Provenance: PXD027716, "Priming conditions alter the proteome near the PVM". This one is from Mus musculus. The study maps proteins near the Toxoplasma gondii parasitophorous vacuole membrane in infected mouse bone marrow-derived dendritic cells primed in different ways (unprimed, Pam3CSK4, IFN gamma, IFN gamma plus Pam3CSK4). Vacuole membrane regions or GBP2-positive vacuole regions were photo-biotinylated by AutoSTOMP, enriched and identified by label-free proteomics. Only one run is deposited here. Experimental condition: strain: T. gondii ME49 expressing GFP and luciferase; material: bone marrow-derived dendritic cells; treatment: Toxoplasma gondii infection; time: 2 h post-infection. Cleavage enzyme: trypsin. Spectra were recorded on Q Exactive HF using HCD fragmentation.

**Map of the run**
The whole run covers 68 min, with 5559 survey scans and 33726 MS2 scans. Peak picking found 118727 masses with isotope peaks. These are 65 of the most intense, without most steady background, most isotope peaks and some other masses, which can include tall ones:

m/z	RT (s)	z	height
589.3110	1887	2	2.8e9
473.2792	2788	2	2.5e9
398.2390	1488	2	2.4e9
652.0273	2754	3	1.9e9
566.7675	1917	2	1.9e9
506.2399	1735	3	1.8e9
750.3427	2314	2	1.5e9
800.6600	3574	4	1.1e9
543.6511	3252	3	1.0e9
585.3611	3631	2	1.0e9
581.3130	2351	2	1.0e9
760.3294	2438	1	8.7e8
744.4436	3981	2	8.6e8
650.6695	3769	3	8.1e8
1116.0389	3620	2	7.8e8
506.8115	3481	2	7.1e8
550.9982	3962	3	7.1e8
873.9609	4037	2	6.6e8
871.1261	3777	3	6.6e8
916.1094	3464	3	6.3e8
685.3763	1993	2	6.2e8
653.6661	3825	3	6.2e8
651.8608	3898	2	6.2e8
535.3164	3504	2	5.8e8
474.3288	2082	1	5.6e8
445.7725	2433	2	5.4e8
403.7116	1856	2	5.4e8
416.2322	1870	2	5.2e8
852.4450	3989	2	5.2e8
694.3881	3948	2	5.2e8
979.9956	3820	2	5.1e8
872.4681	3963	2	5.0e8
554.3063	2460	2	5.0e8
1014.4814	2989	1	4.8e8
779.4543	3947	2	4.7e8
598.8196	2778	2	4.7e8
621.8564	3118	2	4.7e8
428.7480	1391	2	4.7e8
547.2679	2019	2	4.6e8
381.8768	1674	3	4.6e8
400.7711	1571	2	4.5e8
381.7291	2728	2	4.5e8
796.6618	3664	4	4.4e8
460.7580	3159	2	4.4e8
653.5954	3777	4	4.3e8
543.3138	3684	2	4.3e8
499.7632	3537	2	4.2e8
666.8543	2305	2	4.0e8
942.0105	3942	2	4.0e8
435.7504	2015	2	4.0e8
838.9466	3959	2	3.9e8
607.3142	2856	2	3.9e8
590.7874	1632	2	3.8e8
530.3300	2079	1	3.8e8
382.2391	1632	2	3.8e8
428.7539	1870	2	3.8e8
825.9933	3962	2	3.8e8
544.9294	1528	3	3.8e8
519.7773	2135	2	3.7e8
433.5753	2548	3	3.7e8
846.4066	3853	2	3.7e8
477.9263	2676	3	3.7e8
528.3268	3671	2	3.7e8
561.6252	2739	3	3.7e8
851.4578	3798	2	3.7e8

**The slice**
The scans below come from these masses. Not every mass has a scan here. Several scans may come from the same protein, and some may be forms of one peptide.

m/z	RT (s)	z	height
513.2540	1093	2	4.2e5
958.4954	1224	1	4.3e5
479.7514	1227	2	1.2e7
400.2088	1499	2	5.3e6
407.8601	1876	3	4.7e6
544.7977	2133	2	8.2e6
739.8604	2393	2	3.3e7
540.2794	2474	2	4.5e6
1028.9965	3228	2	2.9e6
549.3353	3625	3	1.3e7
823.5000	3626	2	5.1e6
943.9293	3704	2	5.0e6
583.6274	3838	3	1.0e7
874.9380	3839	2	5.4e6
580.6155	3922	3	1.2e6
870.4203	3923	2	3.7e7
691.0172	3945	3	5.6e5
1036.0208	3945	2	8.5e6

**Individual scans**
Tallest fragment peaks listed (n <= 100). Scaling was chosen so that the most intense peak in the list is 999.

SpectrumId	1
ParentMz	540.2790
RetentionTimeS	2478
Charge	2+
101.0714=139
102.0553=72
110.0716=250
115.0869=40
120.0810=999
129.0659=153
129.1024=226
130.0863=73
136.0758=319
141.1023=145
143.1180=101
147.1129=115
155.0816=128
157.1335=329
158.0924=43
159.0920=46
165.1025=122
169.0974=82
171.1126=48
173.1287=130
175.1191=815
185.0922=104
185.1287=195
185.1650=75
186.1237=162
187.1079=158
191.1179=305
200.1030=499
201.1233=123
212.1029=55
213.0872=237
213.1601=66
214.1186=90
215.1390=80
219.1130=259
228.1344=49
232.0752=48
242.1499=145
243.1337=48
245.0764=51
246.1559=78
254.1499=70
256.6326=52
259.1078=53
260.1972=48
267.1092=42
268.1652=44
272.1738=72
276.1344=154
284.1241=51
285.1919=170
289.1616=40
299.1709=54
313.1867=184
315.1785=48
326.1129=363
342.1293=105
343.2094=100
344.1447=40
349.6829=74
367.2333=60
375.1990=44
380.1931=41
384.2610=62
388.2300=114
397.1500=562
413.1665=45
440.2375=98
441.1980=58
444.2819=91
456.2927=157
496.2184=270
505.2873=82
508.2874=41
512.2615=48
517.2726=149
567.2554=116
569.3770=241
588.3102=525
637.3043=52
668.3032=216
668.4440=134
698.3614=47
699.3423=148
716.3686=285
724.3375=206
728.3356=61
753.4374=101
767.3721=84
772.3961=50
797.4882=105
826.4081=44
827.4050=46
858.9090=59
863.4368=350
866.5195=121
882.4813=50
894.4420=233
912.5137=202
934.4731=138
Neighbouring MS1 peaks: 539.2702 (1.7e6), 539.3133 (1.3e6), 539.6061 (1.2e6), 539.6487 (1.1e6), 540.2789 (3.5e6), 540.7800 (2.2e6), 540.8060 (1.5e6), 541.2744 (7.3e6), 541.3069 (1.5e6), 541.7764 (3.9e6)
Fragment matches:
ion	m/z
y1	175.1191
y2	326.1129
y3	397.1500
y4	496.2184
y5	567.2554
y6	668.3032
y7	767.3721
b2	129.0659
b3	200.1030
b4	313.1867
y1-NH3	158.0924
y8-NH3	863.4368
y9-NH3	934.4731
a2	101.0714
a4	285.1919
int AVA	242.1499
Possible peptides:
1) GAALVTAVAC(+47.98)R: 90%
From: Hexokinase-3 (Hk3, Q3TRM8)

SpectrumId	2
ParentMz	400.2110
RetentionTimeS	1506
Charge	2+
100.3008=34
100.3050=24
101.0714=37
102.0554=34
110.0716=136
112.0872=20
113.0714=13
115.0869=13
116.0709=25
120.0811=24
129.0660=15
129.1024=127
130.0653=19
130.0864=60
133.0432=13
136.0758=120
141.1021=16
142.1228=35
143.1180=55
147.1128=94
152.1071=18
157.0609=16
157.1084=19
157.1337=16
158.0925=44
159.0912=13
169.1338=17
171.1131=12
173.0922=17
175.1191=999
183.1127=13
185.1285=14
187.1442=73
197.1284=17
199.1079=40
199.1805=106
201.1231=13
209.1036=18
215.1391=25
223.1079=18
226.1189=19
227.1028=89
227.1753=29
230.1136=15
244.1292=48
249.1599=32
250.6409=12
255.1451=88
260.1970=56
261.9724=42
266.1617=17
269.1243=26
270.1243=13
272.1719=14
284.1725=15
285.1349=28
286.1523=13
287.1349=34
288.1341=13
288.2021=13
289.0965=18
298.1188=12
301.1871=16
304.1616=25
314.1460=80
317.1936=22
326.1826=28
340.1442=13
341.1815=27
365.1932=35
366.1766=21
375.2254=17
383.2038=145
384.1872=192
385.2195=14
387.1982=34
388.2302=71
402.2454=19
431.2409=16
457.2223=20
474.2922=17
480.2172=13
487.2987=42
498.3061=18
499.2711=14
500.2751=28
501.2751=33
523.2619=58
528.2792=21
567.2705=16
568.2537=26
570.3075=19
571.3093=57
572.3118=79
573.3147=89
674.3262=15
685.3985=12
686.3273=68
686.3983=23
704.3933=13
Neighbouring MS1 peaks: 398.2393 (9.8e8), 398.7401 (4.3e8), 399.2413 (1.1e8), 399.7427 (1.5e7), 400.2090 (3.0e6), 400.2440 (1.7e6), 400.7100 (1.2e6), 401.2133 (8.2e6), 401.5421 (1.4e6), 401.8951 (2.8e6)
Fragment matches:
ion	m/z
y2	255.1451
y3	326.1826
y4	457.2223
y6	686.3273
b2	215.1391
y5-NH3	568.2537
b2-H2O	197.1284
a2	187.1442
imm(Q)	101.0714
imm(H)	110.0716
Possible peptides:
1) LTQMAHV: 90%
From: Hexokinase-3 (Hk3, Q3TRM8)

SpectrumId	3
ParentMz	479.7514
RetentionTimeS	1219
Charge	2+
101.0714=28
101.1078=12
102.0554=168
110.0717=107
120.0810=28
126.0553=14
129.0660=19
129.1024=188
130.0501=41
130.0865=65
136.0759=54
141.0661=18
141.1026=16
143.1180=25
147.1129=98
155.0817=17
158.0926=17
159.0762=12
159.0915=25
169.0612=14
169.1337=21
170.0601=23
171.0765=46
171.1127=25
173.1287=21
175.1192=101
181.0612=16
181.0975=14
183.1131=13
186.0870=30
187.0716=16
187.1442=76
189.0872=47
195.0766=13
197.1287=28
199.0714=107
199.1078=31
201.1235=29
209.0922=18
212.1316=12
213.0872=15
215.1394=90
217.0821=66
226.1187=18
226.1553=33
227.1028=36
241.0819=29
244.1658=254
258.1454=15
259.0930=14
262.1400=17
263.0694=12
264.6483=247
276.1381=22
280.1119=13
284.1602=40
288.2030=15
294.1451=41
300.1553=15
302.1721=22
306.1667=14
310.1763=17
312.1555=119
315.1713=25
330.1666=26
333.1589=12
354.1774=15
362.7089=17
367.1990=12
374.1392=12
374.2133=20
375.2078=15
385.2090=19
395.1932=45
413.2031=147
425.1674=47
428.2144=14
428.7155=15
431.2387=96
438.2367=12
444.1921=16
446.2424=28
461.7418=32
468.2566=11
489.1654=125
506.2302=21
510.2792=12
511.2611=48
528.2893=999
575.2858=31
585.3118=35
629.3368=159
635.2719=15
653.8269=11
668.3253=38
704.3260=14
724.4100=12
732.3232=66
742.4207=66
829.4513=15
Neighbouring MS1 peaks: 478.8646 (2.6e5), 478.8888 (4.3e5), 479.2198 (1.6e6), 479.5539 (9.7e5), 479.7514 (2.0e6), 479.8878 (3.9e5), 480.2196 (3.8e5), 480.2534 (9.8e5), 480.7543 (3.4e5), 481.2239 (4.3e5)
Fragment matches:
ion	m/z
y1	175.1192
y3	374.2133
y4	431.2387
y5	528.2893
y5++	264.6483
y6	629.3368
y6++	315.1713
y7	742.4207
y8	829.4513
b2	217.0821
b3	330.1666
y1-NH3	158.0926
y5-NH3	511.2611
y6-H2O++	306.1667
y7-H2O	724.4100
y7-H2O++	362.7089
b2-H2O	199.0714
b3-H2O	312.1555
b4-H2O	413.2031
a1	102.0554
a2	189.0872
a3	302.1721
int GA	129.0660
int PG	155.0817
int TP-CO	171.1127
int SL-CO	173.1287
int TP-H2O	181.0975
int SL-H2O	183.1131
int LT-CO	187.1442
int LT-H2O	197.1287
int TP	199.1078
int SL	201.1235
int LT	215.1394
int PGA	226.1187
int PGAQ	354.1774
imm(Q)	101.0714
Possible peptides:
1) ESLTPGAQR: 99%
From: Hexokinase-3 (Hk3, Q3TRM8)
Looks chimeric with: M(+15.99)KGLEEPEM(+15.99)DPK (3+), giving y1 147.1129, y2 244.1658, b2 276.1381, b3 333.1589, b4 446.2424, y4 506.2302, b5 575.2858, y5 635.2719, b6 704.3260, y6 732.3232

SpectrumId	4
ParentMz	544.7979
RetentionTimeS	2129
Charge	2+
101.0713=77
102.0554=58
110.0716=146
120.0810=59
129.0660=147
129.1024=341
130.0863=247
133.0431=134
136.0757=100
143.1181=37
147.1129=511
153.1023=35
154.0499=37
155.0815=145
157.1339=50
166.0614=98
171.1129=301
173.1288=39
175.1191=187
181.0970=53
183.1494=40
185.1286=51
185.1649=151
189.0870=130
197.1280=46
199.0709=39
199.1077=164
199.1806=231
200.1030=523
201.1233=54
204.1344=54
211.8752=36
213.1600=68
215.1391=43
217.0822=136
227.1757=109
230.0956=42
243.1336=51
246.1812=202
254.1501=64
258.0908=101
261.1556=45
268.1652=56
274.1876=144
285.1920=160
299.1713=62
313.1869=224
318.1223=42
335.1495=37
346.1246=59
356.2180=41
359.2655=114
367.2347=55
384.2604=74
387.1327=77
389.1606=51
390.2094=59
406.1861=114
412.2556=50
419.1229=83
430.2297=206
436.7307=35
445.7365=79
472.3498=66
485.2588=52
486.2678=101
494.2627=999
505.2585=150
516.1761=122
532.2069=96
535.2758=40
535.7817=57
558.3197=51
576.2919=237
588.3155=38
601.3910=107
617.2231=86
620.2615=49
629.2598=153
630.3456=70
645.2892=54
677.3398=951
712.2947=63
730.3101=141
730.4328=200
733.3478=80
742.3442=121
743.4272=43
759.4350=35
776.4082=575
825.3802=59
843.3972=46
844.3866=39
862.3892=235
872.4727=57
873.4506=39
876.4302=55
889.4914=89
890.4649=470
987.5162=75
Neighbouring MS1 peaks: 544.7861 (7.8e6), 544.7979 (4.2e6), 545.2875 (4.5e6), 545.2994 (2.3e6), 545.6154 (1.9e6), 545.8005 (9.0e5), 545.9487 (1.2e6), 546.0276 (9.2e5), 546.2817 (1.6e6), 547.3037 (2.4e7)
Compared with scan 1, this peptide measures about 9.04 Da heavier. Recurring here: that scan's b2, b3, b4 and y1. Shifted by that mass: scan 1's y2 to 335.1495, y3 to 406.1861, y4 to 505.2585, y5 to 576.2919, y6 to 677.3398.
Fragment matches:
ion	m/z
y1	175.1191
y2	335.1495
y3	406.1861
y4	505.2585
y5	576.2919
y6	677.3398
y7	776.4082
y8	889.4914
b2	129.0660
b3	200.1030
b4	313.1869
b5	412.2556
y2-NH3	318.1223
y3-NH3	389.1606
y8-NH3	872.4727
a2	101.0713
a4	285.1920
a5	384.2604
imm(C(cam))	133.0431
Possible peptides:
1) GAALVTAVAC(+57.02)R: 99%
From: Hexokinase-3 (Hk3, Q3TRM8)
Looks chimeric with: TPC(+57.02)EEILVK (2+), giving y1 147.1129, b2 199.1077, y2 246.1812, y3 359.2655, y4 472.3498, y5 601.3910, b5 617.2231, b6 730.3101, y6 730.4328, b7 843.3972, y7 890.4649, y8 987.5162

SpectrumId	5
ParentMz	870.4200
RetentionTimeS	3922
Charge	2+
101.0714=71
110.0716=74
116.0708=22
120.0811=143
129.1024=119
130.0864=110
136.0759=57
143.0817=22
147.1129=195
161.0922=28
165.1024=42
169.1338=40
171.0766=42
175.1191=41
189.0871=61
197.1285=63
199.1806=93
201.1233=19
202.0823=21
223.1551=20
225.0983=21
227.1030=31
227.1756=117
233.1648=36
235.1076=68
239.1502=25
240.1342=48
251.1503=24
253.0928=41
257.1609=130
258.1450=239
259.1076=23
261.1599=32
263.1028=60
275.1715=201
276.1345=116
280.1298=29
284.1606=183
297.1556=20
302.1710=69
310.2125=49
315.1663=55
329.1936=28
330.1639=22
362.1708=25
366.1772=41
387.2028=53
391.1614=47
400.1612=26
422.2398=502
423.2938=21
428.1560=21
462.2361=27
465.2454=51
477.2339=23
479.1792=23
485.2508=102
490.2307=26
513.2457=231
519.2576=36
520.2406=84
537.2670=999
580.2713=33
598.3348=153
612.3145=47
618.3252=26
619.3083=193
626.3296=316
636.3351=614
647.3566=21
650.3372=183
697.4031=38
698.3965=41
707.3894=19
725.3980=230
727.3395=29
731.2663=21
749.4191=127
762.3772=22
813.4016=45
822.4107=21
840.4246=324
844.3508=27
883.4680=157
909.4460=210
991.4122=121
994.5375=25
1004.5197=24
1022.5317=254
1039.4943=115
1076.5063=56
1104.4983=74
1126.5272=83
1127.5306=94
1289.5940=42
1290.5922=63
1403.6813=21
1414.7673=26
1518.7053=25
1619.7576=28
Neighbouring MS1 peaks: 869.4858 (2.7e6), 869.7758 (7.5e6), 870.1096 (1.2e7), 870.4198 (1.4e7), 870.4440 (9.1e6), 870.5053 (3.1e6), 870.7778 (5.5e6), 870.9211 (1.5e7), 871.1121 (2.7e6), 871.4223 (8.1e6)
Fragment matches:
ion	m/z
y1	147.1129
y2	275.1715
y3	422.2398
y4	537.2670
y5	636.3351
y6	749.4191
b2	261.1599
b4	513.2457
b5	626.3296
b6	725.3980
b7	840.4246
b8	991.4122
b9	1104.4983
y1-H2O	129.1024
y1-NH3	130.0864
y2-H2O	257.1609
y2-NH3	258.1450
y4-H2O	519.2576
y4-NH3	520.2406
y5-H2O	618.3252
y5-NH3	619.3083
b6-H2O	707.3894
b7-H2O	822.4107
a2	233.1648
a4	485.2508
a5	598.3348
a6	697.4031
a9	1076.5063
int HI-CO	223.1551
int DH-CO	225.0983
int FD-CO	235.1076
int HI	251.1503
int DH	253.0928
int FD	263.1028
int FQ	276.1345
int VDF	362.1708
int DHI	366.1772
int DFQ	391.1614
int FDH	400.1612
int DHIV	465.2454
int IVDC(+47.98)	479.1792
int VDFQ	490.2307
imm(Q)	101.0714
imm(H)	110.0716
imm(F)	120.0811
Possible peptides:
1) LFDHIVDC(+47.98)IVDFQK: 90%
From: Hexokinase-3 (Hk3, Q3TRM8)

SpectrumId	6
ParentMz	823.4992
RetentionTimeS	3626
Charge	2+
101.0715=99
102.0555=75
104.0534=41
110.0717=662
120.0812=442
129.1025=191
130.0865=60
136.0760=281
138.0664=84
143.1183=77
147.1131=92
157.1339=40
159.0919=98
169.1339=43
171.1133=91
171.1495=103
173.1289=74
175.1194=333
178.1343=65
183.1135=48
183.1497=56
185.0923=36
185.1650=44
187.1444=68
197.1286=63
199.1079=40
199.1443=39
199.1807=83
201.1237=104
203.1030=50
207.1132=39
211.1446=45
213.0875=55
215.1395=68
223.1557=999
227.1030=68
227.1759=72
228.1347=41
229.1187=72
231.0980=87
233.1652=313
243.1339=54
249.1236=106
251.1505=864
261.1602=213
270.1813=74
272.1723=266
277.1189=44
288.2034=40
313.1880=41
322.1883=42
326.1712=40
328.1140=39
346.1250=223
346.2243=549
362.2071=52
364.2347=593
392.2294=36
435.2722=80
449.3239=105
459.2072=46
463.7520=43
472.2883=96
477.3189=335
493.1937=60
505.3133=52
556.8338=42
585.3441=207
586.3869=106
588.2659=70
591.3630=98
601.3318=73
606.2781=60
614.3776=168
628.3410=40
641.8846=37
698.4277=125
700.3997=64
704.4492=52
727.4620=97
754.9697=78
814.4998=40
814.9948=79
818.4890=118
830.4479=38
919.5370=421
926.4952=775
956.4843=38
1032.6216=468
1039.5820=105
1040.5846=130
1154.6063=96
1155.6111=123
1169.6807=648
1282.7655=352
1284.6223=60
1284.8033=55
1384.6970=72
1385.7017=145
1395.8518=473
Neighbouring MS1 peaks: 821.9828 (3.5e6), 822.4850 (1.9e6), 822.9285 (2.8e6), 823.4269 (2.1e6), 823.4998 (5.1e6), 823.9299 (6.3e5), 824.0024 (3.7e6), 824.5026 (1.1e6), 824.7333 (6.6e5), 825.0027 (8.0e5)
Fragment matches:
ion	m/z
y1	175.1194
y2	322.1883
y3	435.2722
y5	591.3630
y6	704.4492
y7	818.4890
y8	919.5370
y9	1032.6216
y10	1169.6807
y10++	585.3441
y11	1282.7655
y11++	641.8846
y12	1395.8518
y12++	698.4277
y13++	754.9697
b2	251.1505
b3	364.2347
b4	477.3189
b5	614.3776
b6	727.4620
b10++	556.8338
b3-H2O	346.2243
a2	223.1557
a4	449.3239
a5	586.3869
parent-H2O++	814.4998
int LG-CO	143.1183
int LG	171.1133
int LT-CO	187.1444
int LT-H2O	197.1286
int IL-CO	199.1807
int LT	215.1395
int IL	227.1759
int NL	228.1347
int LF-CO	233.1652
int LF	261.1602
int LGV	270.1813
imm(H)	110.0717
imm(F)	120.0812
Possible peptides:
1) HILLHLTNLGVLFR: 99%
From: Hexokinase-3 (Hk3, Q3TRM8)

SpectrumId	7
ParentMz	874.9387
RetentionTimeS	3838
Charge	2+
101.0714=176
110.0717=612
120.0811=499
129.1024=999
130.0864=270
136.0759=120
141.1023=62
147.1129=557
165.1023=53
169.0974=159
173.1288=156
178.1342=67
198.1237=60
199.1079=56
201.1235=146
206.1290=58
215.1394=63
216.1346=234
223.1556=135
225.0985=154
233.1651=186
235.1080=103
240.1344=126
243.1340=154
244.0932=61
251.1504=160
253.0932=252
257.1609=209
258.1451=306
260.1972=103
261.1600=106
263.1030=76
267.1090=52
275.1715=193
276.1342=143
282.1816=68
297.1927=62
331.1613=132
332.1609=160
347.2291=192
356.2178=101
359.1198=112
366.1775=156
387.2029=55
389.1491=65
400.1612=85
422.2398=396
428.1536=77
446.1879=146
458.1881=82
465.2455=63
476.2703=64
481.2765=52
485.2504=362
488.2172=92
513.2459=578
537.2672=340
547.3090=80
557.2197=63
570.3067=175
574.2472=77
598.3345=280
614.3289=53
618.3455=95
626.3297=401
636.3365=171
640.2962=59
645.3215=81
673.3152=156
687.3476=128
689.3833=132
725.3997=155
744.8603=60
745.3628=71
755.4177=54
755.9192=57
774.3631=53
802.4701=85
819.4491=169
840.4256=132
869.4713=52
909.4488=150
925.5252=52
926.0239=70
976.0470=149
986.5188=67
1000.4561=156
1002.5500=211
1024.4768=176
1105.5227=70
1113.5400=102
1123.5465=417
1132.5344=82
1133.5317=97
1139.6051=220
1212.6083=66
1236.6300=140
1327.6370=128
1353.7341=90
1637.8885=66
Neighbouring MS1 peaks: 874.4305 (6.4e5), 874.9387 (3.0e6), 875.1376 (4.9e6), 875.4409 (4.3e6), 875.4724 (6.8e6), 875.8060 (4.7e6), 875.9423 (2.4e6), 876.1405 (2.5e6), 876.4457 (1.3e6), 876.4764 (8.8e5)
Relative to scan 5, this peptide measures about 9.04 Da heavier. Shared peaks include that scan's b5, b6, b7, y1, y2, y3, y4 and y5. Shifted by that mass: that scan's b8 to 1000.4561, b9 to 1113.5400.
Fragment matches:
ion	m/z
y1	147.1129
y2	275.1715
y3	422.2398
y4	537.2672
y5	636.3365
y7	909.4488
y8	1024.4768
y9	1123.5465
y10	1236.6300
y11++	687.3476
y12++	744.8603
b2	261.1600
b4	513.2459
b5	626.3297
b6	725.3997
b7	840.4256
b8	1000.4561
b9	1113.5400
b10	1212.6083
b11	1327.6370
y1-H2O	129.1024
y1-NH3	130.0864
y2-H2O	257.1609
y2-NH3	258.1451
a2	233.1651
a4	485.2504
a5	598.3345
int HI-CO	223.1556
int DH-CO	225.0985
int FD-CO	235.1080
int HI	251.1504
int DH	253.0932
int FD	263.1030
int FQ	276.1342
int DHI	366.1775
int DC(+57.02)I	389.1491
int FDH	400.1612
int DHIV	465.2455
int IVDC(+57.02)	488.2172
imm(Q)	101.0714
imm(H)	110.0717
imm(F)	120.0811
y12++ iso1	745.3628
Possible peptides:
1) LFDHIVDC(+57.02)IVDFQK: 99%
From: Hexokinase-3 (Hk3, Q3TRM8)
Looks chimeric with: SKDDQVTVIGAGVTLHEALAAAESLK (3+), giving b2 216.1346, y2 260.1972, b3 331.1613, y3 347.2291, b4 446.1879, y4 476.2703, y5 547.3090, b5 574.2472, y6 618.3455, b6 673.3152, y7 689.3833, b7 774.3631, y8 802.4701, b9 986.5188, y10 1002.5500, y11 1139.6051, y13 1353.7341, y17 1637.8885

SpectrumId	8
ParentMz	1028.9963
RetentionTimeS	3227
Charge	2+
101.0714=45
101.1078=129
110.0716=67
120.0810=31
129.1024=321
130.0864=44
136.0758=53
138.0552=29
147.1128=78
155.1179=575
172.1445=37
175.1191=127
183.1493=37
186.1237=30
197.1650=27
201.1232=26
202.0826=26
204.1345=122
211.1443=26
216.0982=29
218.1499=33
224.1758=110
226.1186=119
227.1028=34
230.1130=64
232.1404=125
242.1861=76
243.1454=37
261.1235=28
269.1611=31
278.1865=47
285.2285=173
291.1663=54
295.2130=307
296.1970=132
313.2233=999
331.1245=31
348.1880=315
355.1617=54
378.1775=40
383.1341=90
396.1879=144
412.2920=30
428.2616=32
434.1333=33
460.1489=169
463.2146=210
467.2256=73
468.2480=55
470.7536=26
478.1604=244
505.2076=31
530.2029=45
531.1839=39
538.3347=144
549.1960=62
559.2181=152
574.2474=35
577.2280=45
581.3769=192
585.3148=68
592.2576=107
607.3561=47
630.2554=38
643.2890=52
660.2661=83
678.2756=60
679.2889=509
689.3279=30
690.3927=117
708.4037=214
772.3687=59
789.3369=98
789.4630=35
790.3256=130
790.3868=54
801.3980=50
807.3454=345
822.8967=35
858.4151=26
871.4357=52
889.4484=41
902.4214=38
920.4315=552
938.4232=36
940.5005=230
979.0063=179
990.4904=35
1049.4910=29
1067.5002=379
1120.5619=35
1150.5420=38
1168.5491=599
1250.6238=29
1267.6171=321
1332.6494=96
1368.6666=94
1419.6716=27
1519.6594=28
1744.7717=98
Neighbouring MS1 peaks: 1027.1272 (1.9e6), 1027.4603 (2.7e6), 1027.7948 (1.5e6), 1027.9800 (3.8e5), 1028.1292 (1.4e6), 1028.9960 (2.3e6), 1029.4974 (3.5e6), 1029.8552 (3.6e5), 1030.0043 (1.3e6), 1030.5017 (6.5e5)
Fragment matches:
ion	m/z
y1	147.1128
y2	204.1345
y3	291.1663
y4	348.1880
y5	463.2146
y6	592.2576
y7	679.2889
y8	807.3454
y9	920.4315
y10	1067.5002
y11	1168.5491
y12	1267.6171
y13	1368.6666
y14	1519.6594
y16	1744.7717
b2	242.1861
b3	313.2233
b5	538.3347
b6	689.3279
b8	889.4484
b9	990.4904
y1-H2O	129.1024
y1-NH3	130.0864
y2-H2O	186.1237
y6-H2O	574.2474
y8-H2O	789.3369
y8-NH3	790.3256
y9-H2O	902.4214
y10-H2O	1049.4910
y11-H2O	1150.5420
b2-H2O	224.1758
b3-H2O	295.2130
b3-NH3	296.1970
b7-H2O	772.3687
b8-H2O	871.4357
a1	101.1078
a3	285.2285
int TV	201.1232
int GSG	202.0826
int QS	216.0982
int PQ	226.1186
int PQC(+47.98)T	478.1604
int PQC(+47.98)TV	577.2280
int PQC(+47.98)TVT	678.2756
imm(Q)	101.0714
imm(F)	120.0810
Possible peptides:
1) KLAPQC(+47.98)TVTFLQSEDGSGK: 90%
From: Hexokinase-3 (Hk3, Q3TRM8)

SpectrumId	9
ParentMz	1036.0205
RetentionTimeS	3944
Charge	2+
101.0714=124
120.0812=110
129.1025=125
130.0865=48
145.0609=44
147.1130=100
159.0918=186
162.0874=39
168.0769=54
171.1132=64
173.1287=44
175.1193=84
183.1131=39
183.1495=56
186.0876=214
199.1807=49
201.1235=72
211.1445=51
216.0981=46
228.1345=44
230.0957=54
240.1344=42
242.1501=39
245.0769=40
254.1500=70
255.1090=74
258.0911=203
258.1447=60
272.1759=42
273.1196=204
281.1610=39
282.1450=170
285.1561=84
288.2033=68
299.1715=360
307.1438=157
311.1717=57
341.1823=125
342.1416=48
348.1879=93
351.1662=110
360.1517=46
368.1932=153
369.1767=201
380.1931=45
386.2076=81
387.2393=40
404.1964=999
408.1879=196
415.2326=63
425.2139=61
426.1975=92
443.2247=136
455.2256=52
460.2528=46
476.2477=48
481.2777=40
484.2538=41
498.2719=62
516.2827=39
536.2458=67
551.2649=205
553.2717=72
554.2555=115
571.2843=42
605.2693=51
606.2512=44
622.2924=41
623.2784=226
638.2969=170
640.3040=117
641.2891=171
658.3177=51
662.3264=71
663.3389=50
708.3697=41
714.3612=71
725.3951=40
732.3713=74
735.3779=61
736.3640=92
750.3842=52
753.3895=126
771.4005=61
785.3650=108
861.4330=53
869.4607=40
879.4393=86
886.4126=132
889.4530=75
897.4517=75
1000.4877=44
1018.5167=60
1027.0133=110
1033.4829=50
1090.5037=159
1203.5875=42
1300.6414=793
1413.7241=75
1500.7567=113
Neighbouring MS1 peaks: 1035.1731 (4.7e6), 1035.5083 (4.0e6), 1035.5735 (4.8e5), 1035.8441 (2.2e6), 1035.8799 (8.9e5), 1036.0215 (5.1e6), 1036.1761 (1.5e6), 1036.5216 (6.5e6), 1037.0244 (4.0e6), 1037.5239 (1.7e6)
Fragment matches:
ion	m/z
y1	147.1130
y2	307.1438
y3	404.1964
y4	551.2649
y5	638.2969
y6	785.3650
y7	886.4126
y8	1033.4829
y9	1090.5037
y10	1203.5875
y11	1300.6414
y12	1413.7241
y13	1500.7567
b2	186.0876
b3	299.1715
b4	386.2076
b5	443.2247
b6	571.2843
b7	658.3177
b8	771.4005
y1-H2O	129.1025
y1-NH3	130.0865
b2-H2O	168.0769
b3-H2O	281.1610
b3-NH3	282.1450
b4-H2O	368.1932
b4-NH3	369.1767
b5-H2O	425.2139
b5-NH3	426.1975
b6-H2O	553.2717
b6-NH3	554.2555
b7-H2O	640.3040
b7-NH3	641.2891
b8-H2O	753.3895
a1	101.0714
a5	415.2326
parent-H2O++	1027.0133
int SG	145.0609
int GL	171.1132
int LS-CO	173.1287
int LS-H2O	183.1131
int LP-CO	183.1495
int LS	201.1235
int LP	211.1445
int QS	216.0981
int PC(+57.02)-CO	230.0957
int GLS-H2O	240.1344
int SGQ-H2O	255.1090
int PC(+57.02)	258.0911
int GLS	258.1447
int SGQ	273.1196
int SGQS	360.1517
int PLGFT	516.2827
imm(F)	120.0812
Possible peptides:
1) QGLSGQSLPLGFTFSFPC(+57.02)K: 99%
From: Hexokinase-3 (Hk3, Q3TRM8)

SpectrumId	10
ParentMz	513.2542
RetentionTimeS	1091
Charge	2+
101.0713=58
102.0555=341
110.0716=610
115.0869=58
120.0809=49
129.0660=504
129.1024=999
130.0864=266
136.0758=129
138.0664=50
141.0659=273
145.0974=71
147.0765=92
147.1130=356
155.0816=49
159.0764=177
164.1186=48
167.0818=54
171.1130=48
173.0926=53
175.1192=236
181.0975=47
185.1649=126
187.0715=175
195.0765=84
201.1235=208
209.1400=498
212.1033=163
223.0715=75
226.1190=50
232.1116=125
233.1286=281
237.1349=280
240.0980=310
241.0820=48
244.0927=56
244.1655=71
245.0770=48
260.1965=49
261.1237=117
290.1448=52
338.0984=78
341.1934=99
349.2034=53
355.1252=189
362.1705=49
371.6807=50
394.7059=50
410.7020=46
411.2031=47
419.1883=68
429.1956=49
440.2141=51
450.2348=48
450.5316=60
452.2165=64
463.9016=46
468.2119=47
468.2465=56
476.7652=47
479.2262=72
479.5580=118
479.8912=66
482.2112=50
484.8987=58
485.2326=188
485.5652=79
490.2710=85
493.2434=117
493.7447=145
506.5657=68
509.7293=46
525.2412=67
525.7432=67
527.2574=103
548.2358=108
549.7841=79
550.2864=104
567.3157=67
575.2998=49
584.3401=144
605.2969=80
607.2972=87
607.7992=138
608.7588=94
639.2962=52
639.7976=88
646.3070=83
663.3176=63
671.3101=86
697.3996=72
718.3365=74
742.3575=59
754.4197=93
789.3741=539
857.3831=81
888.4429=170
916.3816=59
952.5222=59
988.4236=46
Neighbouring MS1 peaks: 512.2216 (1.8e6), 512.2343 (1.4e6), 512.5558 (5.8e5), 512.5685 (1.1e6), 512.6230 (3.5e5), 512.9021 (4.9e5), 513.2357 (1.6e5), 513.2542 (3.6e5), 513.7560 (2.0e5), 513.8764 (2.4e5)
Fragment matches:
ion	m/z
y1	175.1192
y2	290.1448
y3	419.1883
y6	718.3365
y7	789.3741
y8	888.4429
b2	237.1349
a2	209.1400
int ALDE	429.1956
imm(E)	102.0555
imm(H)	110.0716
Possible peptides:
1) HVAALDEDR: 99%
From: Hexokinase-3 (Hk3, Q3TRM8)
Looks chimeric with: ADPYTADEGSGEGHK (3+), giving y1 147.1130, b2 187.0715, y3 341.1934, y5 527.2574, b5 548.2358, y7 671.3101

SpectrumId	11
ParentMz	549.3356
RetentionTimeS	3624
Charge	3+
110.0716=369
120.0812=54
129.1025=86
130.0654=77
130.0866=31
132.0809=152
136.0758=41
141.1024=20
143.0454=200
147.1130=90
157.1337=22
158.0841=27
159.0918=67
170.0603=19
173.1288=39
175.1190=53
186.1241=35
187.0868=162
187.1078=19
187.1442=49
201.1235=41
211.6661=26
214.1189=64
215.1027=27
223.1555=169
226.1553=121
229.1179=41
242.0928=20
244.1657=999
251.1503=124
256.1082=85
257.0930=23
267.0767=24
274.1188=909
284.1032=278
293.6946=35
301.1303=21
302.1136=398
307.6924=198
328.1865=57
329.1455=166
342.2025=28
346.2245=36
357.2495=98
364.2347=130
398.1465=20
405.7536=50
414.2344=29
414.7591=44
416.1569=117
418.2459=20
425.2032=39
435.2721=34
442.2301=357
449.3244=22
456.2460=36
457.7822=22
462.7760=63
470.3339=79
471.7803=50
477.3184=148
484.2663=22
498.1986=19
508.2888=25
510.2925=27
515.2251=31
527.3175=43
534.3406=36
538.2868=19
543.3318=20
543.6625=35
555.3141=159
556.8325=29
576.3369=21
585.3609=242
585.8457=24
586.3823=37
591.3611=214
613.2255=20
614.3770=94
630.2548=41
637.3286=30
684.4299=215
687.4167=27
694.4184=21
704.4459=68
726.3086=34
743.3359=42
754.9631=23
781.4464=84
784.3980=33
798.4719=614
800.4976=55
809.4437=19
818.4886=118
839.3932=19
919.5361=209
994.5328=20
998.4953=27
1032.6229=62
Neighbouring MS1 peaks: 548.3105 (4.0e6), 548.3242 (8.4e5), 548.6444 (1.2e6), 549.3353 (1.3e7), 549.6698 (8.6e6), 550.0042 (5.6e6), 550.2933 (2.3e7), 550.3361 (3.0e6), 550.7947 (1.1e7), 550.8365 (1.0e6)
The same neutral mass as scan 6, in a different charge state and at about the same time. The peaks in common include scan 6's y1, y3, y5, y6, y7, y8, y9 and y13++.
Fragment matches:
ion	m/z
y1	175.1190
y3	435.2721
y4	534.3406
y5	591.3611
y6	704.4459
y7	818.4886
y8	919.5361
y9	1032.6229
y13++	754.9631
b2	251.1503
b3	364.2347
b4	477.3184
b5	614.3770
b5++	307.6924
b7++	414.7591
b8++	471.7803
b10++	556.8325
y3-NH3	418.2459
y6-NH3	687.4167
y10-H2O++	576.3369
b3-H2O	346.2245
b7-H2O++	405.7536
b8-H2O++	462.7760
a2	223.1555
a4	449.3244
a5	586.3823
parent-H2O+++	543.3318
parent-NH3+++	543.6625
imm(H)	110.0716
imm(F)	120.0812
Possible peptides:
1) HILLHLTNLGVLFR: 99%
From: Hexokinase-3 (Hk3, Q3TRM8)
Looks chimeric with: DWNVDLIPK (2+), giving y1 147.1130, y2 244.1657, b2 302.1136, y3 357.2495, b3 416.1569, y4 470.3339, b4 515.2251, y5 585.3609, b5 630.2548, y6 684.4299, b6 743.3359, y7 798.4719

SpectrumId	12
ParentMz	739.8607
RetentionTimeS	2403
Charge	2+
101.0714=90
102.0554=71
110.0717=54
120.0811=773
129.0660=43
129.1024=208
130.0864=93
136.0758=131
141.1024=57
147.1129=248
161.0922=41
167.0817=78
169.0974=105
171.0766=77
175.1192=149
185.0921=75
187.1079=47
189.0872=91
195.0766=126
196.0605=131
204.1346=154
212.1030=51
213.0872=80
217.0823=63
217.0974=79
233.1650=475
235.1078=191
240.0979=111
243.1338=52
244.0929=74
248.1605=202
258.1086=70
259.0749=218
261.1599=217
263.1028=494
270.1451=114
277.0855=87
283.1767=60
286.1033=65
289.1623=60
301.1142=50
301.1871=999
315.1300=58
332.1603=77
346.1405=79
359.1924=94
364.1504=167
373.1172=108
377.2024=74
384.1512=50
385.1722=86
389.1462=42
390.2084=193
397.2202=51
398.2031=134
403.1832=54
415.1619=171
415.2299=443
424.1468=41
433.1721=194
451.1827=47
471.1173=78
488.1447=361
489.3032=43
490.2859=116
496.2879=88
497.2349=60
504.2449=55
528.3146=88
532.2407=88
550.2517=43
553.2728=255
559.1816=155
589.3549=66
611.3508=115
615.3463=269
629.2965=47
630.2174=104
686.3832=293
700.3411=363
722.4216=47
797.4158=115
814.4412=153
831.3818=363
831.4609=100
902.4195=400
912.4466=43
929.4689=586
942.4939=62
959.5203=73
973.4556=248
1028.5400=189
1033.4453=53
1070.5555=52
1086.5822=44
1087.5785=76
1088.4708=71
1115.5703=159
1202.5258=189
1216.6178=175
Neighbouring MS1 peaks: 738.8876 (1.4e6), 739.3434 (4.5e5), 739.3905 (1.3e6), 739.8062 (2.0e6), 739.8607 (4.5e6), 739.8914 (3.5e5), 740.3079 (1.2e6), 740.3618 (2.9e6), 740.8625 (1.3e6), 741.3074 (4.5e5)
Fragment matches:
ion	m/z
y1	147.1129
y2	204.1346
y3	301.1871
y4	415.2299
y5	528.3146
y6	615.3463
y7	686.3832
y8	814.4412
y9	929.4689
y10	1028.5400
y11	1115.5703
y12	1216.6178
b2	263.1028
b3	364.1504
b4	451.1827
b5	550.2517
y1-H2O	129.1024
y1-NH3	130.0864
y2-NH3	187.1079
y3-H2O	283.1767
y4-H2O	397.2202
y4-NH3	398.2031
y8-NH3	797.4158
y9-NH3	912.4466
b3-H2O	346.1405
b4-H2O	433.1721
b5-H2O	532.2407
a2	235.1078
int TS-CO	161.0922
int TS-H2O	171.0766
int TS	189.0872
int NP	212.1030
int DT	217.0823
int DQ	244.0929
int DQA	315.1300
int DTSV	403.1832
imm(Q)	101.0714
imm(F)	120.0811
Possible peptides:
1) FDTSVDQASINPGK: 99%
From: Hexokinase-3 (Hk3, Q3TRM8)
Looks chimeric with: FLEQQNQVLETK (2+), giving y2 248.1605, b2 261.1599, y3 377.2024, y4 490.2859, y5 589.3549, y7 831.4609, y8 959.5203, y9 1087.5785

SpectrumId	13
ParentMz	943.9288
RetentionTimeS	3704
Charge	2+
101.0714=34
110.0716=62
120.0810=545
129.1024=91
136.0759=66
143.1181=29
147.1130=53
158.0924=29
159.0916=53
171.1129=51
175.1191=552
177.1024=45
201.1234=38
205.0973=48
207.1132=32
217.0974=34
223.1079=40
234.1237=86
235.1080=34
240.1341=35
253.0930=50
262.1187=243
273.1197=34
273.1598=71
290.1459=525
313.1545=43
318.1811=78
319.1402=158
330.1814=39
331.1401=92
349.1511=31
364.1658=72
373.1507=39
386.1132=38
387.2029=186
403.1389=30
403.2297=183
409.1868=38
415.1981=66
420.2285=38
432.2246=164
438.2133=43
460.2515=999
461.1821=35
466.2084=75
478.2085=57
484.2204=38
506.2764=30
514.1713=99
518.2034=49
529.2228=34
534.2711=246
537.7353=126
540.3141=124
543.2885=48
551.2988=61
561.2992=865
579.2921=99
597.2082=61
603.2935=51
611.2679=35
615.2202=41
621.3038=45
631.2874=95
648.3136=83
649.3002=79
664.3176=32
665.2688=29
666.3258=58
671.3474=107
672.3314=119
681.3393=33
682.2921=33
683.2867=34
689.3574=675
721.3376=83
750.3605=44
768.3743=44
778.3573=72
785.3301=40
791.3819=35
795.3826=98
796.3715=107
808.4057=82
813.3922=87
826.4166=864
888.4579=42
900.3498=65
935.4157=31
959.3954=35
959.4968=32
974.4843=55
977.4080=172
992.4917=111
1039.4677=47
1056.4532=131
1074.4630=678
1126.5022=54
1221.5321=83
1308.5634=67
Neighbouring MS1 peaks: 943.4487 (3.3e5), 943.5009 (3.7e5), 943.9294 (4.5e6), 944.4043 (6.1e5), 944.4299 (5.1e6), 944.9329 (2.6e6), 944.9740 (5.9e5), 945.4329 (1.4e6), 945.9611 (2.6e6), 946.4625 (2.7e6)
Fragment matches:
ion	m/z
y1	175.1191
y2	290.1459
y3	403.2297
y4	460.2515
y5	561.2992
y6	689.3574
y7	826.4166
y8	977.4080
y9	1074.4630
y9++	537.7353
y10	1221.5321
y10++	611.2679
y11	1308.5634
b2	171.1129
b3	318.1811
b4	432.2246
b5	579.2921
b6	666.3258
b7	813.3922
y1-NH3	158.0924
y2-NH3	273.1197
y5-H2O	543.2885
y6-H2O	671.3474
y6-NH3	672.3314
y7-H2O	808.4057
y8-H2O	959.3954
y9-H2O	1056.4532
y9-NH3++	529.2228
b4-NH3	415.1981
b6-H2O	648.3136
b6-NH3	649.3002
b7-H2O	795.3826
b7-NH3	796.3715
a2	143.1181
a5	551.2988
parent-NH3++	935.4157
int GF-CO	177.1024
int GF	205.0973
int FS-CO	207.1132
int FS-H2O	217.0974
int FN-CO	234.1237
int FS	235.1080
int FN	262.1187
int GFN	319.1402
int NFS-H2O	331.1401
int NFS	349.1511
int PC(+47.98)H	386.1132
int FNF	409.1868
int GFNF	466.2084
int PC(+47.98)HQ	514.1713
int PC(+47.98)HQT	615.2202
imm(Q)	101.0714
imm(H)	110.0716
imm(F)	120.0810
Possible peptides:
1) LGFNFSFPC(+47.98)HQTGLDR: 90%
From: Hexokinase-3 (Hk3, Q3TRM8)

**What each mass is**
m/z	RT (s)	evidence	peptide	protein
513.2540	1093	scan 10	HVAALDEDR	Hk3
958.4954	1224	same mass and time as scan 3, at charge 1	ESLTPGAQR	Hk3
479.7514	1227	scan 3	ESLTPGAQR	Hk3
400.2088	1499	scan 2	LTQMAHV	Hk3
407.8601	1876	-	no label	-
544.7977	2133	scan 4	GAALVTAVAC(+57.02)R	Hk3
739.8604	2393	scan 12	FDTSVDQASINPGK	Hk3
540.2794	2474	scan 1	GAALVTAVAC(+47.98)R	Hk3
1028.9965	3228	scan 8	KLAPQC(+47.98)TVTFLQSEDGSGK	Hk3
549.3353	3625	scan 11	HILLHLTNLGVLFR	Hk3
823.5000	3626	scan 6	HILLHLTNLGVLFR	Hk3
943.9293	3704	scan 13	LGFNFSFPC(+47.98)HQTGLDR	Hk3
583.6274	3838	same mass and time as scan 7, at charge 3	LFDHIVDC(+57.02)IVDFQK	Hk3
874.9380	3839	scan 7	LFDHIVDC(+57.02)IVDFQK	Hk3
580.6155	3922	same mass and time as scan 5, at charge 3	LFDHIVDC(+47.98)IVDFQK	Hk3
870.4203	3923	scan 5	LFDHIVDC(+47.98)IVDFQK	Hk3
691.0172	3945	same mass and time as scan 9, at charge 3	QGLSGQSLPLGFTFSFPC(+57.02)K	Hk3
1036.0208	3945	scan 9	QGLSGQSLPLGFTFSFPC(+57.02)K	Hk3

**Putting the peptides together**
- Scans 1, 2, 3, 4, 5, 6, 7, 8, 9, 10, 11, 12 and 13: 10 peptides of Hexokinase-3 (Hk3, Q3TRM8). These scans cover residues 161-176, 255-263, 295-303, 579-592, 594-612, 730-743, 761-774 and 886-922 of its 922 residues.